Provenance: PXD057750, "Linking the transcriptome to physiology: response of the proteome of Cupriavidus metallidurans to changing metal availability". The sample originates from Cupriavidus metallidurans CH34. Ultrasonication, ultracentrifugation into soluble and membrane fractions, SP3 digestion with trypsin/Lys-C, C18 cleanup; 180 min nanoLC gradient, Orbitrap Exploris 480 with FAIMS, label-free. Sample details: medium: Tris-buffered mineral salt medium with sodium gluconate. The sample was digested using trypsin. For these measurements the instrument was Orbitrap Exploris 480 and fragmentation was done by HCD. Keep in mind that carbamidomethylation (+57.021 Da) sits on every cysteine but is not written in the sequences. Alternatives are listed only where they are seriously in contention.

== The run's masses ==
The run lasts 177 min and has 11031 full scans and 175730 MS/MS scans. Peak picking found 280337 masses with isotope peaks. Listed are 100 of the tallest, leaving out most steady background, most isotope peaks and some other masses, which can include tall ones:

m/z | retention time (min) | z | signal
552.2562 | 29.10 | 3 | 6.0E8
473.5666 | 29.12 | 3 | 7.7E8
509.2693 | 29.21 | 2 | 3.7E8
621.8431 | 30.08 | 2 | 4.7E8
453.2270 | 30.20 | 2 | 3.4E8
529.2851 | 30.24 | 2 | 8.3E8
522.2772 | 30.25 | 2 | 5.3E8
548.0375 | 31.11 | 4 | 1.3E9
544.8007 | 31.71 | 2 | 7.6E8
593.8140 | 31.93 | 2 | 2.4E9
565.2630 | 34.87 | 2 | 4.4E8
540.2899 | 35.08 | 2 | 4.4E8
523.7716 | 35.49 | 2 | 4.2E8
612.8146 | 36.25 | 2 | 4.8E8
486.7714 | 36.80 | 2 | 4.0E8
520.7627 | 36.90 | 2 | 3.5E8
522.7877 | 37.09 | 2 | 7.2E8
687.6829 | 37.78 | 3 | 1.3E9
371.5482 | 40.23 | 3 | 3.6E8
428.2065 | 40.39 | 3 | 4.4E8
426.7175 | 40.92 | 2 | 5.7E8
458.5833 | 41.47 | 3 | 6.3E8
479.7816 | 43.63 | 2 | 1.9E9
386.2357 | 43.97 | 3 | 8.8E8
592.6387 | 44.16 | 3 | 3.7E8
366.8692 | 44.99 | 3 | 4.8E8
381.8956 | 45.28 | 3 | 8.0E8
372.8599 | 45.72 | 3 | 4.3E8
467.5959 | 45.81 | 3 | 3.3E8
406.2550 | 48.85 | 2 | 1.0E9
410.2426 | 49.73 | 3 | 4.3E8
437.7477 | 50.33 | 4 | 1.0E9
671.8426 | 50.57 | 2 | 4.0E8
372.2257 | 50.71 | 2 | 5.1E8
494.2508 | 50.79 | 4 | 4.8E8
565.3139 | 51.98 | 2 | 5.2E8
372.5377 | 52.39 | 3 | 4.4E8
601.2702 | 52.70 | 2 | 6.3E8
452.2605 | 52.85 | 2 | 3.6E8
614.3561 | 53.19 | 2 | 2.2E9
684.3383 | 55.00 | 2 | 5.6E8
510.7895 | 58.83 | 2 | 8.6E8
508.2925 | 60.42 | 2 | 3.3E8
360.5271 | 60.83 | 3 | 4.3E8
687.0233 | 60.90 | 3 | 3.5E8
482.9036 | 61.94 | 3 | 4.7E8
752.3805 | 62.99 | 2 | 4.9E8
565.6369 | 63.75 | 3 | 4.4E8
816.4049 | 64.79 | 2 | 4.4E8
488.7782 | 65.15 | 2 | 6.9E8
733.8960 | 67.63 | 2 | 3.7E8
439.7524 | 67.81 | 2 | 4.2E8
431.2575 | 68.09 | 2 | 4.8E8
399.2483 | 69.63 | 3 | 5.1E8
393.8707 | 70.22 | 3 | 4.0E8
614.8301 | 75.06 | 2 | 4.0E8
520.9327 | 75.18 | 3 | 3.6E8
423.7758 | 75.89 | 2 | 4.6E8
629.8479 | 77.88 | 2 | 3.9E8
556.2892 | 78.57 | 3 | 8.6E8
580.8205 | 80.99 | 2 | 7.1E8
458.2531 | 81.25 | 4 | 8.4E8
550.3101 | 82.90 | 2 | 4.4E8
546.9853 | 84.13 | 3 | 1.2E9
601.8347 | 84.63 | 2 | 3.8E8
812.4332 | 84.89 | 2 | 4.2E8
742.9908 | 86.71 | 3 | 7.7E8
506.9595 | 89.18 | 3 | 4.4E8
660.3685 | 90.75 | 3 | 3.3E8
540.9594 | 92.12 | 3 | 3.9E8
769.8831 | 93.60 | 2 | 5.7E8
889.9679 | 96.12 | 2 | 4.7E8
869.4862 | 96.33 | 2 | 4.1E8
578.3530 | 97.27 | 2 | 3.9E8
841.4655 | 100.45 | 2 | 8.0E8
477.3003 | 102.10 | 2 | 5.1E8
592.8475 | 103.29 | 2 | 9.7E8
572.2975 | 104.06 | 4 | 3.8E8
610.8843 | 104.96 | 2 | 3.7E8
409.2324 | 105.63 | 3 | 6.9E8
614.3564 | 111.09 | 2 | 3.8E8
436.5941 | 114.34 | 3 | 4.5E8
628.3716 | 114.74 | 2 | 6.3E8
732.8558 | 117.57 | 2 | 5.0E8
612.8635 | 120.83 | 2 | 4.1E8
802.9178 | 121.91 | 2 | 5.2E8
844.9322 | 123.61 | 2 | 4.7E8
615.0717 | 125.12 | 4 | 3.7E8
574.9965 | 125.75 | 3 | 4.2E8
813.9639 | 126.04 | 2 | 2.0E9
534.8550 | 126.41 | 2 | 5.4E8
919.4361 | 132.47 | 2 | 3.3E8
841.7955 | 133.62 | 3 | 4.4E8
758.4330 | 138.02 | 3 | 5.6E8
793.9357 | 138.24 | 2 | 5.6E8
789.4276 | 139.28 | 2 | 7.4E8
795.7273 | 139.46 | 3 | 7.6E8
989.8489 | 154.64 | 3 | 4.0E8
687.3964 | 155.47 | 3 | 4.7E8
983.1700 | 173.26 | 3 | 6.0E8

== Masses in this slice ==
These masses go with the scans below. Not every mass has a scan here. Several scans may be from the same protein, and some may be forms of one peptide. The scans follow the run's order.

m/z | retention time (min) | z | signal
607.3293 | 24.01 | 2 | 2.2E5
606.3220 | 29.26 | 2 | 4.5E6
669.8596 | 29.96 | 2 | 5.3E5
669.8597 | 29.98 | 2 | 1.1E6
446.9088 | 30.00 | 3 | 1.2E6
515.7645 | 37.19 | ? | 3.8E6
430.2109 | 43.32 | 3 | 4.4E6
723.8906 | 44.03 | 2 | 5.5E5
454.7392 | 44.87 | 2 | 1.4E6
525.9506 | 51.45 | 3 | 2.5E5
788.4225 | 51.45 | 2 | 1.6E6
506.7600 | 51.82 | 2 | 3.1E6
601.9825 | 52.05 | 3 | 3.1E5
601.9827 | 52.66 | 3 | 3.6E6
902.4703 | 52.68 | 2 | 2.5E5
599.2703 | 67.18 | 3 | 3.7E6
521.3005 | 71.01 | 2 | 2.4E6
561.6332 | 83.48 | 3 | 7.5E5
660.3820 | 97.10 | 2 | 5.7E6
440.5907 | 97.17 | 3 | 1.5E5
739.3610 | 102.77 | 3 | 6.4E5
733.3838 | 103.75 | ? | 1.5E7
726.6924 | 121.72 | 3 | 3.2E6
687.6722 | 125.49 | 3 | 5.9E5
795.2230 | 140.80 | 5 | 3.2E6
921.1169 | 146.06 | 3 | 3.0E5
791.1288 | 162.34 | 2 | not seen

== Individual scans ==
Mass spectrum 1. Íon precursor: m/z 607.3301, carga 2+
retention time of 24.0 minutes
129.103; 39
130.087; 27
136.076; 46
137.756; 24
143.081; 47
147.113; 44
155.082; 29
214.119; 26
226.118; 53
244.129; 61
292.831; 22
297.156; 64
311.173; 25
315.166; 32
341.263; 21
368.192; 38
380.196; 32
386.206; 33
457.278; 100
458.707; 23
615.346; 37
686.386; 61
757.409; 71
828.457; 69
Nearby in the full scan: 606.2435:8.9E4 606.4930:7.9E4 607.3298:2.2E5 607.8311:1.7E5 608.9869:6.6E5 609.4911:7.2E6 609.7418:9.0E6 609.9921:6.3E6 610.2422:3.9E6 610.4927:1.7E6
Ions assigned: y1 +K (147.113), y5 (457.278), y7 +SA (615.346), y8 +A (686.386), y10 +AA (828.457), b2 +AA (143.081), b3 +T (244.129), b4 +A (315.166), b5 +A (386.206), y1-H2O (129.103), y1-NH3 (130.087), b3-H2O (226.118), b4-H2O (297.156), b5-H2O (368.192), int AAA (214.119), int APAA (311.173)
Candidates:
1. AATAAAAASAPAAAK - 99%
From: Type IV-pili assembly fimV-related transmembrane protein (Rmet_2470, Q1LKH9)

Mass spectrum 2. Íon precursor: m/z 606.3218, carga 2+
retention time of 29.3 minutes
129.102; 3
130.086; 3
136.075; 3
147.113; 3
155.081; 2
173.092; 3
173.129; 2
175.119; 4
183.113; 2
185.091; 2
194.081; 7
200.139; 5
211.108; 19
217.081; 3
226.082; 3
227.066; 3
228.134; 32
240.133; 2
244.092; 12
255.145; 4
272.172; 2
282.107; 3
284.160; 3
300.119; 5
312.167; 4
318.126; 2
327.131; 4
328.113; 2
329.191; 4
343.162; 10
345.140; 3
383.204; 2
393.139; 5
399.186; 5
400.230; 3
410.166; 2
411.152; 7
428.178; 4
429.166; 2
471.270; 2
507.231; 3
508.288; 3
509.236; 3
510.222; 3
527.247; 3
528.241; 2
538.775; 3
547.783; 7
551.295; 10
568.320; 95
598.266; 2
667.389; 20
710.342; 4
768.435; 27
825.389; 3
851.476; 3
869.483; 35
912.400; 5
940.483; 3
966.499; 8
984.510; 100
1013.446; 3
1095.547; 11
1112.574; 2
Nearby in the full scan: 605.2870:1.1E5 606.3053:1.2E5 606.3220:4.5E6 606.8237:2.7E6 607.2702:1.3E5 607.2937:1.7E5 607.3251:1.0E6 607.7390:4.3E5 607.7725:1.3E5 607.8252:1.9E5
Ions assigned: y1 +R (175.119), y2 +P (272.172), y3 +G (329.191), y4 +A (400.230), y5 +A (471.270), y6 +P (568.320), y7 +V (667.389), y8 +T (768.435), y9 +T (869.483), y10 +D (984.510), y11 +Q (1112.574), b2 +VQ (228.134), b3 +D (343.162), b10 (940.483), y2-NH3 (255.145), y3-NH3 (312.167), y4-NH3 (383.204), y6-NH3 (551.295), y9-H2O (851.476), y10-H2O (966.499), y11-NH3 (1095.547), y11-H2O++ (547.783), b2-NH3 (211.108), b5-H2O (527.247), a2 (200.139), int GP (155.081), int DT (217.081), int PAA (240.133), int QD (244.092), int QDT-H2O (327.131), int QDT (345.140)
Candidates:
1. VQDTTVPAAGPR - 99%
From: Type IV-pili assembly fimV-related transmembrane protein (Rmet_2470, Q1LKH9)

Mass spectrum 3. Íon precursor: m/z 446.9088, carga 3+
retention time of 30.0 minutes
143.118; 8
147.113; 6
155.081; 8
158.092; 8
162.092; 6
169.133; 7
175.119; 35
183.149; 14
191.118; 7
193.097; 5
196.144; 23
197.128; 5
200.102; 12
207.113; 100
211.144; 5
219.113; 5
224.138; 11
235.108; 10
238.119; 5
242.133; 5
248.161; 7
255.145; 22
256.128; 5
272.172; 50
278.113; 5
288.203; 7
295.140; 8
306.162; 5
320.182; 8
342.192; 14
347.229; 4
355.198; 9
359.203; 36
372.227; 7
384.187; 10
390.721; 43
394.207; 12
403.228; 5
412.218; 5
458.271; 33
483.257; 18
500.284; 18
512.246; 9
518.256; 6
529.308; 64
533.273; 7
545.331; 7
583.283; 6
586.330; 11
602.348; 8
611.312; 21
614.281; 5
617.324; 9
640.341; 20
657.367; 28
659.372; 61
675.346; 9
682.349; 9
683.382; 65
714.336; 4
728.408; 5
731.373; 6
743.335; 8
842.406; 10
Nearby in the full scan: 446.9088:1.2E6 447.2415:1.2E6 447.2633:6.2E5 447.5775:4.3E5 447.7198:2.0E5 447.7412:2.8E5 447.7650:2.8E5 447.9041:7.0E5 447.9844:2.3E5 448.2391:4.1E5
Ions assigned: y1 +R (175.119), y2 +P (272.172), y3 +S (359.203), y4 +V (458.271), y5 +A (529.308), y6 +Q (657.367), y7 +A (728.408), b2 +VP (197.128), b4 +SA (355.198), b5 +Q (483.257), b6 +Q (611.312), b7 +A (682.349), y1-NH3 (158.092), y2-NH3 (255.145), y6-NH3 (640.341), y6-H2O++ (320.182), a2 (169.133), int PSA-H2O (238.119), int PSA (256.128), int PSAQ (384.187), int PSAQQ (512.246), int PSAQQA (583.283)
Candidates:
1. VPSAQQAQAVSPR - 99%
From: Type IV-pili assembly fimV-related transmembrane protein (Rmet_2470, Q1LKH9)
Another precursor seems to contribute: SFGGPTVTK, charge 2, m/z 447.24; its peaks: y1 (147.113), b2 (235.108), y2 (248.161), y3 (347.229), y5 (545.331), y6 (602.348), y7 (659.372)

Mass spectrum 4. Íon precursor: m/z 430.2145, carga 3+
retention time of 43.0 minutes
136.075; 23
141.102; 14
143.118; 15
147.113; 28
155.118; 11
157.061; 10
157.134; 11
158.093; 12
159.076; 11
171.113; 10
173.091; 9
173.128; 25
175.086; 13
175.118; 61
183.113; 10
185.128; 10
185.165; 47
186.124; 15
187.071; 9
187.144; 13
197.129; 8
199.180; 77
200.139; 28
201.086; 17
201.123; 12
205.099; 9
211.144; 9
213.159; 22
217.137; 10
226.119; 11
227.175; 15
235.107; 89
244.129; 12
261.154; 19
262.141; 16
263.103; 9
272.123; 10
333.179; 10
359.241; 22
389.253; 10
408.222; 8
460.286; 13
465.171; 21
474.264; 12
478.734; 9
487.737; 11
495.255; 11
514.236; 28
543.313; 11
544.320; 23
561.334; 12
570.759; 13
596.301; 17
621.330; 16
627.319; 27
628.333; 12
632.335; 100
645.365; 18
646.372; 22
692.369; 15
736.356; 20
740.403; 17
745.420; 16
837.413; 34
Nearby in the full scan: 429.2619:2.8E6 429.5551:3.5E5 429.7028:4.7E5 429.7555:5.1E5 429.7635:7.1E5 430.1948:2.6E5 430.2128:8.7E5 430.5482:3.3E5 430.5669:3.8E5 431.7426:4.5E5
Ions assigned: y1 +R (175.118), y3 +AL (359.241), y4 +D (474.264), y5 +F (621.330), y6 +D (736.356), y7 +T (837.413), y8++ +H (487.737), b2 +IS (201.123), y1-NH3 (158.093), y8-H2O++ (478.734), b2-H2O (183.113), a2 (173.128)
Candidates:
1. ISNHTDFDALR - 99%
From: Cobyric acid synthase (cobQ, Q1LJM5)

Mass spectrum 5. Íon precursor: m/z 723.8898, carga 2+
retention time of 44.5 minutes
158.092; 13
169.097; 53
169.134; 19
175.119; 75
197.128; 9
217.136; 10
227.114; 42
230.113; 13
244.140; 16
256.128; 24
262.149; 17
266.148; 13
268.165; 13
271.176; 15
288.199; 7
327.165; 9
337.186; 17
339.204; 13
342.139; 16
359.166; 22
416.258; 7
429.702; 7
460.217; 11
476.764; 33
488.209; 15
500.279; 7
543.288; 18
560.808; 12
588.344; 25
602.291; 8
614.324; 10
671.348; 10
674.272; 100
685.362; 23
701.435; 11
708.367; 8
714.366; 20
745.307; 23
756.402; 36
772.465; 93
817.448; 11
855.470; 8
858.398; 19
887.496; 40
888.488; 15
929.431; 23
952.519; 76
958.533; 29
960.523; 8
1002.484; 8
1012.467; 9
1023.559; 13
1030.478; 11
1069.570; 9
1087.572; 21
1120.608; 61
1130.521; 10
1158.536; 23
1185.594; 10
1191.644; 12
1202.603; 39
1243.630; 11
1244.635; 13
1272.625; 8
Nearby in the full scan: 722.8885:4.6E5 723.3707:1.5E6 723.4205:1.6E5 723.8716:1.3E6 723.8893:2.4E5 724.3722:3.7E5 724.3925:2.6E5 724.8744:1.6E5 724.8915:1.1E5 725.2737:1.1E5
Ions assigned: y1 +R (175.119), y5 (543.288), y6 +A (614.324), y7 +A (685.362), y8 +A (756.402), y9 +V (855.470), y10 +P (952.519), y10++ (476.764), y11 +A (1023.559), y12 +P (1120.608), y12++ (560.808), y13 +A (1191.644), b3 +SAP (256.128), b4 +A (327.165), y1-NH3 (158.092), int PAP (266.148), int APV (268.165), int APAP (337.186), int APVA (339.204)
Candidates:
1. SAPAPAPVAAAPEAAR - 99%
From: Type IV-pili assembly fimV-related transmembrane protein (Rmet_2470, Q1LKH9)

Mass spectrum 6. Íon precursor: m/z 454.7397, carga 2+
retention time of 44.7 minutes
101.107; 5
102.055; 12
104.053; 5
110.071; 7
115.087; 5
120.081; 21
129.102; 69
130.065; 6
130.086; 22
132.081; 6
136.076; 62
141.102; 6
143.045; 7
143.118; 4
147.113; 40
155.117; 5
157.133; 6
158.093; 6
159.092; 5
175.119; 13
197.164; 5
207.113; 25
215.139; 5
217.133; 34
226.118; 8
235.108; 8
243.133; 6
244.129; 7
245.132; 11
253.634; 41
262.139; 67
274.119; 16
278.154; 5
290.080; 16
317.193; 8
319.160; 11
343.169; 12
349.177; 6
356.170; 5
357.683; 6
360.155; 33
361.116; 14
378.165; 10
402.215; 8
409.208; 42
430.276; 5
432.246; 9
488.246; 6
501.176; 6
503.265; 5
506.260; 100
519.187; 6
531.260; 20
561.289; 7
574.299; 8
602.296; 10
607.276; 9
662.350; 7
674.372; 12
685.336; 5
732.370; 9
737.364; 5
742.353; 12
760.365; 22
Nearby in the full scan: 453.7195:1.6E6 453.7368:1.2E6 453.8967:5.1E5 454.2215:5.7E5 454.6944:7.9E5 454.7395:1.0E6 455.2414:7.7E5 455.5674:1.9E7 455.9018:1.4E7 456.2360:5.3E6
Ions assigned: y1 +K (147.113), y2 +D (262.139), y3 +G (319.160), y4 +I (432.246), y5 +E (561.289), y6 +I (674.372), b2 +AY (235.108), y1-H2O (129.102), y1-NH3 (130.086), y2-H2O (244.129), a2 (207.113), K immonium (101.107), E immonium (102.055), Y immonium (136.076)
Candidates:
1. AYIEIGDK - 99%
From: Type IV-pili assembly fimV-related transmembrane protein (Rmet_2470, Q1LKH9)

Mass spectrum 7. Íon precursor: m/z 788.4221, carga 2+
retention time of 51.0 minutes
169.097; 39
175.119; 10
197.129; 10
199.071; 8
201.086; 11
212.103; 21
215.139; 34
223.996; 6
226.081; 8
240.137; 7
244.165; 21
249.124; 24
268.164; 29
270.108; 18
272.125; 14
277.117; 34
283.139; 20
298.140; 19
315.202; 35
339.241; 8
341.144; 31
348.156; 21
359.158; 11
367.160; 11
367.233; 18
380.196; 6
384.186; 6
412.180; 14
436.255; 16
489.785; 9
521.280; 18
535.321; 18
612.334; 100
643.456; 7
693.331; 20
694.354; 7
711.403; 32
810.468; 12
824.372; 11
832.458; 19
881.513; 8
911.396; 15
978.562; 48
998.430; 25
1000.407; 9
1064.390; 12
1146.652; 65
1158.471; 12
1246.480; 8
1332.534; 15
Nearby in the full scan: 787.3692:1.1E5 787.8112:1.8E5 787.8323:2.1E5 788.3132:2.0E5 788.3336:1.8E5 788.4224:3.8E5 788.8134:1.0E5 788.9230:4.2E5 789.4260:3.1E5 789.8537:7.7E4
Ions assigned: y3 +PAK (315.202), y6 +PAE (612.334), y7 +V (711.403), y8 +V (810.468), y9 +A (881.513), y10 +P (978.562), y10++ (489.785), y12 +PA (1146.652), b3 +AAE (272.125), b4 +S (359.158), b4-H2O (341.144), b5-H2O (412.180), int PAV (268.164), int PAE (298.140), int PAVV (367.233), int PAPAV (436.255), int PAPAVV (535.321)
Candidates:
1. AAESAPAPAVVPAEPAK - 98%
From: Type IV-pili assembly fimV-related transmembrane protein (Rmet_2470, Q1LKH9)
Another precursor seems to contribute: EISSCSSMGDFQAR, charge 2, m/z 787.83; its peaks: y1 (175.119), y4 (521.280), y6 (693.331), y7 (824.372), y9 (998.430), y10 (1158.471), y12 (1332.534)

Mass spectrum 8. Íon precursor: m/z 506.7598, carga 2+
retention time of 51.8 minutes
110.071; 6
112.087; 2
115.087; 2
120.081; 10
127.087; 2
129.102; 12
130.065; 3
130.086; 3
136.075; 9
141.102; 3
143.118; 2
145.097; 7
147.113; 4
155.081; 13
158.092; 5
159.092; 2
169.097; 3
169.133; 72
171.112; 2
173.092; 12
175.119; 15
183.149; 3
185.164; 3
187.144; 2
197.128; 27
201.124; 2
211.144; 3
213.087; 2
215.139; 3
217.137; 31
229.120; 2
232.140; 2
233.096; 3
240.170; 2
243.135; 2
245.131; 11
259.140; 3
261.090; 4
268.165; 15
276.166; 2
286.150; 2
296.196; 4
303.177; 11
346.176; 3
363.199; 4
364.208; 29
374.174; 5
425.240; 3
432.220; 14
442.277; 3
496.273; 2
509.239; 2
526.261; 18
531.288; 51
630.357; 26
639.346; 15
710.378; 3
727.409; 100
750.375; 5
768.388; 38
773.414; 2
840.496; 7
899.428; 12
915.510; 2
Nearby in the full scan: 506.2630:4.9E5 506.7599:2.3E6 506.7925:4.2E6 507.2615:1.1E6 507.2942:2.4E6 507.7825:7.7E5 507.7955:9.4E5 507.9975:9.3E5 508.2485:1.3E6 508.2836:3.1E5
Ions assigned: y1 +R (175.119), y2 +T (276.166), y3 +S (363.199), y4 +Y (526.261), y5 +I (639.346), y6 +E (768.388), y7 +M (899.428), b2 +LM (245.131), b3 +E (374.174), y1-NH3 (158.092), y2-NH3 (259.140), y4-NH3 (509.239), y6-H2O (750.375), a2 (217.137), a3 (346.176), R-NH3 immonium (112.087), Y immonium (136.075)
Candidates:
1. LMEIYSTR - 99%
From: Type IV-pili assembly fimV-related transmembrane protein (Rmet_2470, Q1LKH9)
Another precursor seems to contribute: ATLPVVEAGR, charge 2, m/z 506.79; its peaks: b2 (173.092), y2 (232.140), y3 (303.177), y4 (432.220), y5 (531.288), y6 (630.357), y7 (727.409), y8 (840.496)

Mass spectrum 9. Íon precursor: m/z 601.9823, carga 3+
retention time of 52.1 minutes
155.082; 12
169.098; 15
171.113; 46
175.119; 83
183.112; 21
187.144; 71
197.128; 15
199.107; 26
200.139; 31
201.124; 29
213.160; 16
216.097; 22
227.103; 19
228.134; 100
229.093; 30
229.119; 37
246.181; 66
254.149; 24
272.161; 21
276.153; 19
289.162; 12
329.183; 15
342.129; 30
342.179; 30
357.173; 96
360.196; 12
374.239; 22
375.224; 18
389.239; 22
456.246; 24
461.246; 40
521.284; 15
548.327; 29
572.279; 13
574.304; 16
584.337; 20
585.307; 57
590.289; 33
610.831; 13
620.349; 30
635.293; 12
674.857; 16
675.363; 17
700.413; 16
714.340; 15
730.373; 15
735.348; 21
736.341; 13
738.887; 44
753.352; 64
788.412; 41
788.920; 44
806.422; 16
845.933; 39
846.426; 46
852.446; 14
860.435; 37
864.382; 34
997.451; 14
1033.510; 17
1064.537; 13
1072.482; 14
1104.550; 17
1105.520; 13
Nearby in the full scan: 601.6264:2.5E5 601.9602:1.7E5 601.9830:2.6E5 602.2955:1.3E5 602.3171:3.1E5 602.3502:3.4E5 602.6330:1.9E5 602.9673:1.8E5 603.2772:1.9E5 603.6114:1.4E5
Ions assigned: y1 +R (175.119), y8 (852.446), y10 +PN(deam) (1064.537), y11++ +R (610.831), y12++ +Q (674.857), y13++ +Q (738.887), y14++ +V (788.412), y15++ +D (845.933), b2 +LD (229.119), b4 +VQ (456.246), y13-NH3++ (730.373), b15-H2O++ (806.422), a2 (201.124), int VAT-H2O (254.149), int VAT (272.161), y12++ M+1 (675.363), y14++ M+1 (788.920)
Candidates:
1. LDVQQRPN(deam)GSYVATVR - 95%
From: Type IV-pili assembly fimV-related transmembrane protein (Rmet_2470, Q1LKH9)

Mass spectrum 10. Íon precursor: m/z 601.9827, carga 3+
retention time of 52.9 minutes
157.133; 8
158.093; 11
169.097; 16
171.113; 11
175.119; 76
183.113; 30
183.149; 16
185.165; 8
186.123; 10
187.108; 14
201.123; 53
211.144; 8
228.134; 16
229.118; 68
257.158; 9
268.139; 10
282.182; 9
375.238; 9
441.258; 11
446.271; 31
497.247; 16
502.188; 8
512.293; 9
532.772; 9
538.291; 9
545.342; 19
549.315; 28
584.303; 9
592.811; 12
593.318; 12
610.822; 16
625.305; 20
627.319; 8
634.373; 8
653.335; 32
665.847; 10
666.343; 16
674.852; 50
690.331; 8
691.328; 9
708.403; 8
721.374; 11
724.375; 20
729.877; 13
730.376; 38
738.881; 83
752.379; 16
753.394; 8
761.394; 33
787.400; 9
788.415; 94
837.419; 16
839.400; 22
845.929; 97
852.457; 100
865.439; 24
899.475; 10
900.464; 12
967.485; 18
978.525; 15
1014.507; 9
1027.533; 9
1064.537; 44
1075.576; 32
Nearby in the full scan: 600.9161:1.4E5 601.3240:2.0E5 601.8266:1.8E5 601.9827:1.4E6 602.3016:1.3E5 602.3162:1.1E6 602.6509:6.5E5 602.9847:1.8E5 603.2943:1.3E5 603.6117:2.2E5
The same precursor as scan 9. Shared peaks include scan 9's y1, y8, y10, y11++, y12++, y13++, y14++ and y15++.
Ions assigned: y1 +R (175.119), y3 +TV (375.238), y4 +A (446.271), y5 +V (545.342), y6 +Y (708.403), y8 +GS (852.457), y9 +N(deam) (967.485), y10 +P (1064.537), y10++ (532.772), y11++ +R (610.822), y12++ +Q (674.852), y13++ +Q (738.881), y14++ +V (788.415), y15++ +D (845.929), b2 +LD (229.118), b5 +VQQ (584.303), y1-NH3 (158.093), y2-NH3 (257.158), y12-H2O++ (665.847), y12-NH3++ (666.343), y13-H2O++ (729.877), y15-NH3++ (837.419), a2 (201.123), int VA (171.113), int VQ (228.134), int QRPN(deam) (497.247), int VQQR (512.293)
Candidates:
1. LDVQQRPN(deam)GSYVATVR - 99%
From: Type IV-pili assembly fimV-related transmembrane protein (Rmet_2470, Q1LKH9)

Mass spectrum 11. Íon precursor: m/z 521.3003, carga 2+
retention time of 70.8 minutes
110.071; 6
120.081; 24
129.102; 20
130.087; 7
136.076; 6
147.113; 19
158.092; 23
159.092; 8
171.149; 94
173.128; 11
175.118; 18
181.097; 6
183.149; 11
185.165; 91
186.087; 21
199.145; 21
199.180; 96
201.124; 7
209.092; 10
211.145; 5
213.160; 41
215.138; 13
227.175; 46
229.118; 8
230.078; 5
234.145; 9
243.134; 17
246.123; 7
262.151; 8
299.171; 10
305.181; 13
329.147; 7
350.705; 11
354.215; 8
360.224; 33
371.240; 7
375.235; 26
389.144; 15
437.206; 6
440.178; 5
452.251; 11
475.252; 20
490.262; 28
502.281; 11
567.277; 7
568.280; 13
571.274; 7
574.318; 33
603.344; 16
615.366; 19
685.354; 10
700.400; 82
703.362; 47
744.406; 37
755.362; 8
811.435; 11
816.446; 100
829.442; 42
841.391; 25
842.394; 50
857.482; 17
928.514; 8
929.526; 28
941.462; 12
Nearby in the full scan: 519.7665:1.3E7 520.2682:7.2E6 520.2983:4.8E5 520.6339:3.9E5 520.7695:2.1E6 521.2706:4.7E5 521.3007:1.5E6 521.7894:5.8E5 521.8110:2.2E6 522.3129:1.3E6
Ions assigned: y1 +R (175.118), y2 +S (262.151), y3 +L (375.235), y4 +D (490.262), y5 +I (603.344), y6 +P (700.400), y6++ (350.705), y7 +E (829.442), y8 +V (928.514), b2 +LV (213.160), y1-NH3 (158.092), y7-H2O (811.435), a2 (185.165)
Candidates:
1. LVEPIDLSR - 99%
From: Type IV-pili assembly fimV-related transmembrane protein (Rmet_2470, Q1LKH9)
Another precursor seems to contribute: ILLEVDGGVK, charge 2, m/z 521.81; its peaks: y1 (147.113), b2 (227.175), y4 (360.224), y5 (475.252), y6 (574.318), y7 (703.362), y8 (816.446), y9 (929.526)

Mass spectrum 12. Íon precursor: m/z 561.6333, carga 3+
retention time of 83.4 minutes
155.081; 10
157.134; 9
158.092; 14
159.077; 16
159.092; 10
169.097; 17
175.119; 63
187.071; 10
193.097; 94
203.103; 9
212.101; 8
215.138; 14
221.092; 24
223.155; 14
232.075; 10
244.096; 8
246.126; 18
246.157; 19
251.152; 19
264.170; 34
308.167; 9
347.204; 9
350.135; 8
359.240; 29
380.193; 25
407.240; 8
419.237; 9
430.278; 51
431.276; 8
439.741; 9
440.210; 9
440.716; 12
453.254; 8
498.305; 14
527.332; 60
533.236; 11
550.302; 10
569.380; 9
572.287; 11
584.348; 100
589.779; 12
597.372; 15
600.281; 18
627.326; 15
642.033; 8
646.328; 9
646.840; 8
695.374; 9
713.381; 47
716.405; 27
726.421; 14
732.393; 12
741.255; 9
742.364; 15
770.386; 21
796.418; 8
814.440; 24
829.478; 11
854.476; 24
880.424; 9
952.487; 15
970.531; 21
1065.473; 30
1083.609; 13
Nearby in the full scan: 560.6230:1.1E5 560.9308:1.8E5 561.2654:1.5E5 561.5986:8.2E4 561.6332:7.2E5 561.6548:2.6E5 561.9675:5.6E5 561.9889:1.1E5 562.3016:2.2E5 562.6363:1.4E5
Ions assigned: y1 +R (175.119), y2 +A (246.157), y3 +L (359.240), y4 +A (430.278), y5 +P (527.332), y5++ (264.170), y6 +G (584.348), y7 +E (713.381), y8 +T (814.440), y10 +GV (970.531), y11 +L (1083.609), b2 +GY (221.092), b3 +E (350.135), b5 +IH (600.281), b7 +LG (770.386), y1-NH3 (158.092), y7-H2O (695.374), y8-H2O (796.418), b9-H2O (952.487), a2 (193.097), int GP (155.081), int EG-CO (159.077), int PA (169.097), int EG (187.071), int IH-CO (223.155), int IH (251.152), int EIH (380.193), int HLGV (407.240)
Candidates:
1. GYEIHLGVTEGPALAR - 99%
From: Cobyric acid synthase (cobQ, Q1LJM5)

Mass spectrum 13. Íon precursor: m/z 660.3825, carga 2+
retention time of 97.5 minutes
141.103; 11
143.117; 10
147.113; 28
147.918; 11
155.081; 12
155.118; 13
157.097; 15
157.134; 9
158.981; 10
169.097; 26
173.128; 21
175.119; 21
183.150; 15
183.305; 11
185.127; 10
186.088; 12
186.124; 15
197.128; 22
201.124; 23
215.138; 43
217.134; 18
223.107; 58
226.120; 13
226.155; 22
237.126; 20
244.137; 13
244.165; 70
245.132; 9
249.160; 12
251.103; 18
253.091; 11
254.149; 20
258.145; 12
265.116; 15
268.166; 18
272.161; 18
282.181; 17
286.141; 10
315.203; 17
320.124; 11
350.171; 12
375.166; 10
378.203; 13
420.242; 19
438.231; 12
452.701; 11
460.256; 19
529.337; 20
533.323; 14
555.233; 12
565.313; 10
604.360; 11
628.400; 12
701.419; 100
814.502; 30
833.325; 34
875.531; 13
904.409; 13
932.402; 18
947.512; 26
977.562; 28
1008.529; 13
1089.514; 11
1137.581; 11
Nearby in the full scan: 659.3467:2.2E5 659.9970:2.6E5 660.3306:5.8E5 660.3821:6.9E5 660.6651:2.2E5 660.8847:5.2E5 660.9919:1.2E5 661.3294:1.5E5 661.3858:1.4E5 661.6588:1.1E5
Ions assigned: y1 +K (147.113), y4 +SSV (420.242), y5 +I (533.323), y6 +A (604.360), y7 +P (701.419), y8 +L (814.502), y9 +Y (977.562), y3-H2O (315.203), int GLT-H2O (254.149), int GLT (272.161), int LPA (282.181), int LTY (378.203)
Candidates:
1. AGLTYLPAISSVK - 98%
From: Type IV-pili assembly fimV-related transmembrane protein (Rmet_2470, Q1LKH9)

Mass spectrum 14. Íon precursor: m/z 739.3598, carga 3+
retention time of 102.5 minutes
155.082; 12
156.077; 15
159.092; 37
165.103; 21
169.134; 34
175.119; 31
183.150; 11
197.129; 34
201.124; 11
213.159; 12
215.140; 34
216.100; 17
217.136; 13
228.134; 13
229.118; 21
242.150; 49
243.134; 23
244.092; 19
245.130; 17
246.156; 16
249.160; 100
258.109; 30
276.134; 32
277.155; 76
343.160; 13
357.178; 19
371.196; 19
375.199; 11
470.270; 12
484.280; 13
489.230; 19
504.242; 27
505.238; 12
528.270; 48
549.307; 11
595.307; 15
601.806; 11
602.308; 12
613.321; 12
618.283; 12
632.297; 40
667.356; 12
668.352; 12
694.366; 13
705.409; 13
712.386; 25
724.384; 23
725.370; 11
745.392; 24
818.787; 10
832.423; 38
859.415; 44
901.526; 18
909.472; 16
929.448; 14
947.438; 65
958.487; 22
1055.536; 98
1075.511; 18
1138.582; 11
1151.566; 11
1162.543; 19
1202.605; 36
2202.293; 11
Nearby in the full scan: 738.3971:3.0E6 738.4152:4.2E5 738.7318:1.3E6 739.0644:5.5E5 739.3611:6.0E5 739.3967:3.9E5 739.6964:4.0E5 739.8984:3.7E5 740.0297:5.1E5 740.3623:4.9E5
Ions assigned: y1 +R (175.119), y2 +A (246.156), y3 +E (375.199), y4 +E (504.242), y5 +Q (632.297), y6 +L (745.392), y7 +S (832.423), y8 +D (947.438), y9 +Q (1075.511), y10 +S (1162.543), b2 +EL (243.134), b4 +LQ (484.280), b5 +E (613.321), b6 +V (712.386), y8-H2O (929.448), b5-H2O (595.307), b6-H2O (694.366), b8-NH3 (909.472), a2 (215.140), int VDQ (343.160), int QEV (357.178), int LQE (371.196)
Candidates:
1. ELLQEVVDQSQDSLQEEAR - 99%
From: Type IV-pili assembly fimV-related transmembrane protein (Rmet_2470, Q1LKH9)

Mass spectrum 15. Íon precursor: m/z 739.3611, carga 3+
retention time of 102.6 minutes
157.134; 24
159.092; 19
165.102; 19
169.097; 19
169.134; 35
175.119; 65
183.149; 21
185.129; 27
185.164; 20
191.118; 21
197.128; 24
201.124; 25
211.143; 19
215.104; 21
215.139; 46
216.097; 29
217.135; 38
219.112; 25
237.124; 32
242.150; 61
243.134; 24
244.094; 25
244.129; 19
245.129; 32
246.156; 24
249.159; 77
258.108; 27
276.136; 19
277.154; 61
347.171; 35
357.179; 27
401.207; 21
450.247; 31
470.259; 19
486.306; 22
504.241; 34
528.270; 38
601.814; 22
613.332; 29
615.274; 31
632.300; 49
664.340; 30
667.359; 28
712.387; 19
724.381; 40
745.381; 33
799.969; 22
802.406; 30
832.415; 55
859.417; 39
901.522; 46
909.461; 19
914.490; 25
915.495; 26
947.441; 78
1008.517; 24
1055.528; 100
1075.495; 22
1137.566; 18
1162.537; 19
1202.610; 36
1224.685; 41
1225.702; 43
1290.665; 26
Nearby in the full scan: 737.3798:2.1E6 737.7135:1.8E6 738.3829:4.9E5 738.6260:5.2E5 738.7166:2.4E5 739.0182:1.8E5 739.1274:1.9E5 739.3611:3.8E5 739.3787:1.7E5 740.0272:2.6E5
Same precursor as scan 14 and at about the same time. Shared peaks include that scan's y2, y4, y5, y6, y7, y8, y9 and y10.
Ions assigned: y1 +R (175.119), y2 +A (246.156), y4 +EE (504.241), y5 +Q (632.300), y6 +L (745.381), y7 +S (832.415), y8 +D (947.441), y9 +Q (1075.495), y10 +S (1162.537), b2 +EL (243.134), b6 (712.387), y5-NH3 (615.274), b8-NH3 (909.461), a2 (215.139), int QEV (357.179), int LQEV (470.259)
Candidates:
1. ELLQEVVDQSQDSLQEEAR - 99%
From: Type IV-pili assembly fimV-related transmembrane protein (Rmet_2470, Q1LKH9)

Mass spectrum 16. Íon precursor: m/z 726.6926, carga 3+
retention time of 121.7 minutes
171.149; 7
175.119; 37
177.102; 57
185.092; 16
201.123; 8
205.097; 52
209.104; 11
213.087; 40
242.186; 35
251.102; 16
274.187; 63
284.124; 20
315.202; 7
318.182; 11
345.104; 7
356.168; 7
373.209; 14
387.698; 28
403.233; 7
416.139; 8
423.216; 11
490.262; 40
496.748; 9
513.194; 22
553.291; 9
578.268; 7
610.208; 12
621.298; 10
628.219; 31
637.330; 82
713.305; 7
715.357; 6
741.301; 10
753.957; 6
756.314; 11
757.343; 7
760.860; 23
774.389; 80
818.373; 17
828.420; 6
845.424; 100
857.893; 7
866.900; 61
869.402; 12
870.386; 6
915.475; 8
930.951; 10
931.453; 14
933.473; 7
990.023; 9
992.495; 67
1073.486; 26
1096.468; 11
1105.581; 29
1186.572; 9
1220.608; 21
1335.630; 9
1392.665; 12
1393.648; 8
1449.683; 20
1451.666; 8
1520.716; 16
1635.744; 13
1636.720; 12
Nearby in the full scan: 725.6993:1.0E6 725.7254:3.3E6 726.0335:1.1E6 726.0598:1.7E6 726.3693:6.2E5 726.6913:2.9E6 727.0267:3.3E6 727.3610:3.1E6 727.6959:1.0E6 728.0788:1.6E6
Ions assigned: none made
Candidates: unknown

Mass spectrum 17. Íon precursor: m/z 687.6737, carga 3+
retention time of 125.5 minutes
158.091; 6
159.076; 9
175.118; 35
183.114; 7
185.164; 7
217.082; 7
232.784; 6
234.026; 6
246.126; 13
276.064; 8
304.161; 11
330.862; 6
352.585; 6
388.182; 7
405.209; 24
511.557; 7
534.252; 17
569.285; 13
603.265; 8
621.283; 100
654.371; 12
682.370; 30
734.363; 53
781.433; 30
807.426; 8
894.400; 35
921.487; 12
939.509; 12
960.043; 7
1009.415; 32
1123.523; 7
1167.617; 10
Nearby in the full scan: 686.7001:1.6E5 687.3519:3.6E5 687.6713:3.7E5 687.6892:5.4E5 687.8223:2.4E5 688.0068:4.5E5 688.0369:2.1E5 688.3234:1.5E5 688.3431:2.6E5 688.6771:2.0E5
Ions assigned: y1 +R (175.118), y2 +E (304.161), y3 +T (405.209), y4 +E (534.252), y5 +S (621.283), y6 +L (734.363), y7 +C (894.400), y8 +D (1009.415), b6 (569.285), b7 +L (682.370), b8 +V (781.433), b10 +GT (939.509), b12 +LD (1167.617), y1-NH3 (158.091), y3-NH3 (388.182), y5-H2O (603.265), b10-H2O (921.487), a7 (654.371), int GT (159.076), int SE (217.082), int DC (276.064)
Candidates:
1. GGVFAHLVGTLDCLSETER - 99%
From: Cobyric acid synthase (cobQ, Q1LJM5)

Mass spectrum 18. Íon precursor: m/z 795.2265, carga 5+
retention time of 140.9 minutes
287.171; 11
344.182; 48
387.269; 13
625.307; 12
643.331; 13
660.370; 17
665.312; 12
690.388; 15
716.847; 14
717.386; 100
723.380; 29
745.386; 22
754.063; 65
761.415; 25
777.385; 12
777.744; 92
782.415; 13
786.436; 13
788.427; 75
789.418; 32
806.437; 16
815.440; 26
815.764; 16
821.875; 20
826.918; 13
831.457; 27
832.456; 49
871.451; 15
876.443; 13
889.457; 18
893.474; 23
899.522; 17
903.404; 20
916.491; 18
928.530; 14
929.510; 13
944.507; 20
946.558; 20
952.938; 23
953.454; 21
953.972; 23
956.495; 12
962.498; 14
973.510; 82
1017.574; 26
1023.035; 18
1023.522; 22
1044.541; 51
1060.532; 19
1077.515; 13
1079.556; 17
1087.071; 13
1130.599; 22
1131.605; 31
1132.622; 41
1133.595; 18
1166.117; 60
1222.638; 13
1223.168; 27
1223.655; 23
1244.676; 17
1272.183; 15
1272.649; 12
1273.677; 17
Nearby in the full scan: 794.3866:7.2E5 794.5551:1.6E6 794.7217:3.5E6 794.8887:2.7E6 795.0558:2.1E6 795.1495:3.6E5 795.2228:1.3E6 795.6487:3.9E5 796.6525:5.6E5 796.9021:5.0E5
Ions assigned: y3 +VLR (387.269), y6 +GSE (660.370), y7 +G (717.386), y8 +A (788.427), y9 +Q (916.491), y10 +G (973.510), y11 +A (1044.541), b3 +TGK (287.171), b8 (786.436), b9 +L (899.522), b21++ (1130.599), b21+++ (754.063), b22++ +A (1166.117), b22+++ (777.744), b23++ +I (1222.638), b23+++ (815.440), b24++ +V (1272.183), y6-NH3 (643.331), y10-NH3 (956.495)
Candidates:
1. TGKPVFGVLPYLHGLHLDAEDAIVSAQVAGQAGGSEVLR - 90%
From: Cobyric acid synthase (cobQ, Q1LJM5)

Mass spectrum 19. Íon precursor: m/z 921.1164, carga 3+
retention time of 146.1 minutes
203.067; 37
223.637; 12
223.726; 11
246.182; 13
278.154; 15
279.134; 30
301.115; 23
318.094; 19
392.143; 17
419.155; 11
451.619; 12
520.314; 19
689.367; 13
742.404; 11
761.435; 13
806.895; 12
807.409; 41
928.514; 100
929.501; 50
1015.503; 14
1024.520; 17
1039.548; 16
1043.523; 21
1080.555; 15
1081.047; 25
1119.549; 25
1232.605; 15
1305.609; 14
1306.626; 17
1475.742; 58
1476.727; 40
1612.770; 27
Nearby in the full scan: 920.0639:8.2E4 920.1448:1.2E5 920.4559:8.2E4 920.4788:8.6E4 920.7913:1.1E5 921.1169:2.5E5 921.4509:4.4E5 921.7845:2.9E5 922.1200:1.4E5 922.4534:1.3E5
Ions assigned: y6 (689.367), y9 +PAA (928.514), y10 +D (1043.523), y12 +FD (1305.609), y14 +GL (1475.742), y15 +H (1612.770), y15++ (806.895), y20++ (1080.555), b2 +SD (203.067), b3 +D (318.094), y19-NH3++ (1015.503), int DGQ (301.115)
Candidates:
1. SDDGQVLATYVHGLFDDPAACGALLR - 90%
From: Cobyric acid synthase (cobQ, Q1LJM5)

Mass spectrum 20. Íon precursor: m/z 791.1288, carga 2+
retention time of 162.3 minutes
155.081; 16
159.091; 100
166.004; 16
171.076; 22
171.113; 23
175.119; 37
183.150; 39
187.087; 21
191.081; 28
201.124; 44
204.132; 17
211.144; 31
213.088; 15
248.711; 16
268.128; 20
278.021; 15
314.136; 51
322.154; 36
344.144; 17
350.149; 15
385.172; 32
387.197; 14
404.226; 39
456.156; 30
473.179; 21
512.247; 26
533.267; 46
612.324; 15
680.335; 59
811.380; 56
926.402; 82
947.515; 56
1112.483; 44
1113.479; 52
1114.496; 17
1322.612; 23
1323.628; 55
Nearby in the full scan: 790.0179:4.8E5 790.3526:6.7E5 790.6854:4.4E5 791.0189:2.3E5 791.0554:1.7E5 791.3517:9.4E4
Ions assigned: none made
Candidates: unassigned
Seems to contain ions of: GMNDMLPTDAPLWDMFESAAR, charge 3, m/z 790.02; its peaks: y1 (175.119), y4 (404.226), y5 (533.267), y6 (680.335), y7 (811.380), y8 (926.402), y9 (1112.483), y11 (1322.612)

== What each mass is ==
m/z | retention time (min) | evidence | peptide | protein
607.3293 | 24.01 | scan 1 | AATAAAAASAPAAAK | Type IV-pili assembly fimV-related transmembrane protein (Q1LKH9)
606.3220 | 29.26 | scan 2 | VQDTTVPAAGPR | Type IV-pili assembly fimV-related transmembrane protein (Q1LKH9)
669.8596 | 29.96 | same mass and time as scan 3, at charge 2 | VPSAQQAQAVSPR | Type IV-pili assembly fimV-related transmembrane protein (Q1LKH9)
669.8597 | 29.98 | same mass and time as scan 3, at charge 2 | VPSAQQAQAVSPR | Type IV-pili assembly fimV-related transmembrane protein (Q1LKH9)
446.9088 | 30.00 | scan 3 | VPSAQQAQAVSPR | Type IV-pili assembly fimV-related transmembrane protein (Q1LKH9)
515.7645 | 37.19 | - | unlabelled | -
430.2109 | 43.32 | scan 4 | ISNHTDFDALR | cobQ
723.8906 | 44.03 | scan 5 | SAPAPAPVAAAPEAAR | Type IV-pili assembly fimV-related transmembrane protein (Q1LKH9)
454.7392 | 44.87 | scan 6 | AYIEIGDK | Type IV-pili assembly fimV-related transmembrane protein (Q1LKH9)
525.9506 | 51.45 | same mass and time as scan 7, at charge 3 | AAESAPAPAVVPAEPAK | Type IV-pili assembly fimV-related transmembrane protein (Q1LKH9)
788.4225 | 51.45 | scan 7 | AAESAPAPAVVPAEPAK | Type IV-pili assembly fimV-related transmembrane protein (Q1LKH9)
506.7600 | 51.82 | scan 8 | LMEIYSTR | Type IV-pili assembly fimV-related transmembrane protein (Q1LKH9)
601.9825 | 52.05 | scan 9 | LDVQQRPN(deam)GSYVATVR | Type IV-pili assembly fimV-related transmembrane protein (Q1LKH9)
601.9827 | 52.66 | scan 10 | LDVQQRPN(deam)GSYVATVR | Type IV-pili assembly fimV-related transmembrane protein (Q1LKH9)
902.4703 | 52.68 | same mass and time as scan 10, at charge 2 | LDVQQRPN(deam)GSYVATVR | Type IV-pili assembly fimV-related transmembrane protein (Q1LKH9)
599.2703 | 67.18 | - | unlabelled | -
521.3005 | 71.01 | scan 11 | LVEPIDLSR | Type IV-pili assembly fimV-related transmembrane protein (Q1LKH9)
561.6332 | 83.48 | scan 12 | GYEIHLGVTEGPALAR | cobQ
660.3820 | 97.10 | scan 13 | AGLTYLPAISSVK | Type IV-pili assembly fimV-related transmembrane protein (Q1LKH9)
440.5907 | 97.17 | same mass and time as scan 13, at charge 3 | AGLTYLPAISSVK | Type IV-pili assembly fimV-related transmembrane protein (Q1LKH9)
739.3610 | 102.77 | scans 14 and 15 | ELLQEVVDQSQDSLQEEAR | Type IV-pili assembly fimV-related transmembrane protein (Q1LKH9)
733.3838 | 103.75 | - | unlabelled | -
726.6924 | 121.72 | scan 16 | unlabelled | -
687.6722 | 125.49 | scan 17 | GGVFAHLVGTLDCLSETER | cobQ
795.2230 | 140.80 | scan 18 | TGKPVFGVLPYLHGLHLDAEDAIVSAQVAGQAGGSEVLR | cobQ
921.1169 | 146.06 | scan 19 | SDDGQVLATYVHGLFDDPAACGALLR | cobQ
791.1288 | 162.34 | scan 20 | unlabelled | -

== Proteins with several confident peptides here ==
- Scans 1, 2, 3, 5, 6, 7, 8, 9, 10, 11, 13, 14 and 15: 11 peptides of Type IV-pili assembly fimV-related transmembrane protein (Rmet_2470, Q1LKH9). These scans cover residues 83-111, 180-195, 283-295, 340-351, 428-444, 499-513, 660-667, 857-865, 903-910 and 915-933 of its 940 residues.
- Scans 4, 12, 17, 18 and 19: 5 peptides of Cobyric acid synthase (cobQ, Q1LJM5). These scans cover residues 186-204, 233-271, 280-290, 408-423 and 438-463 of its 505 residues.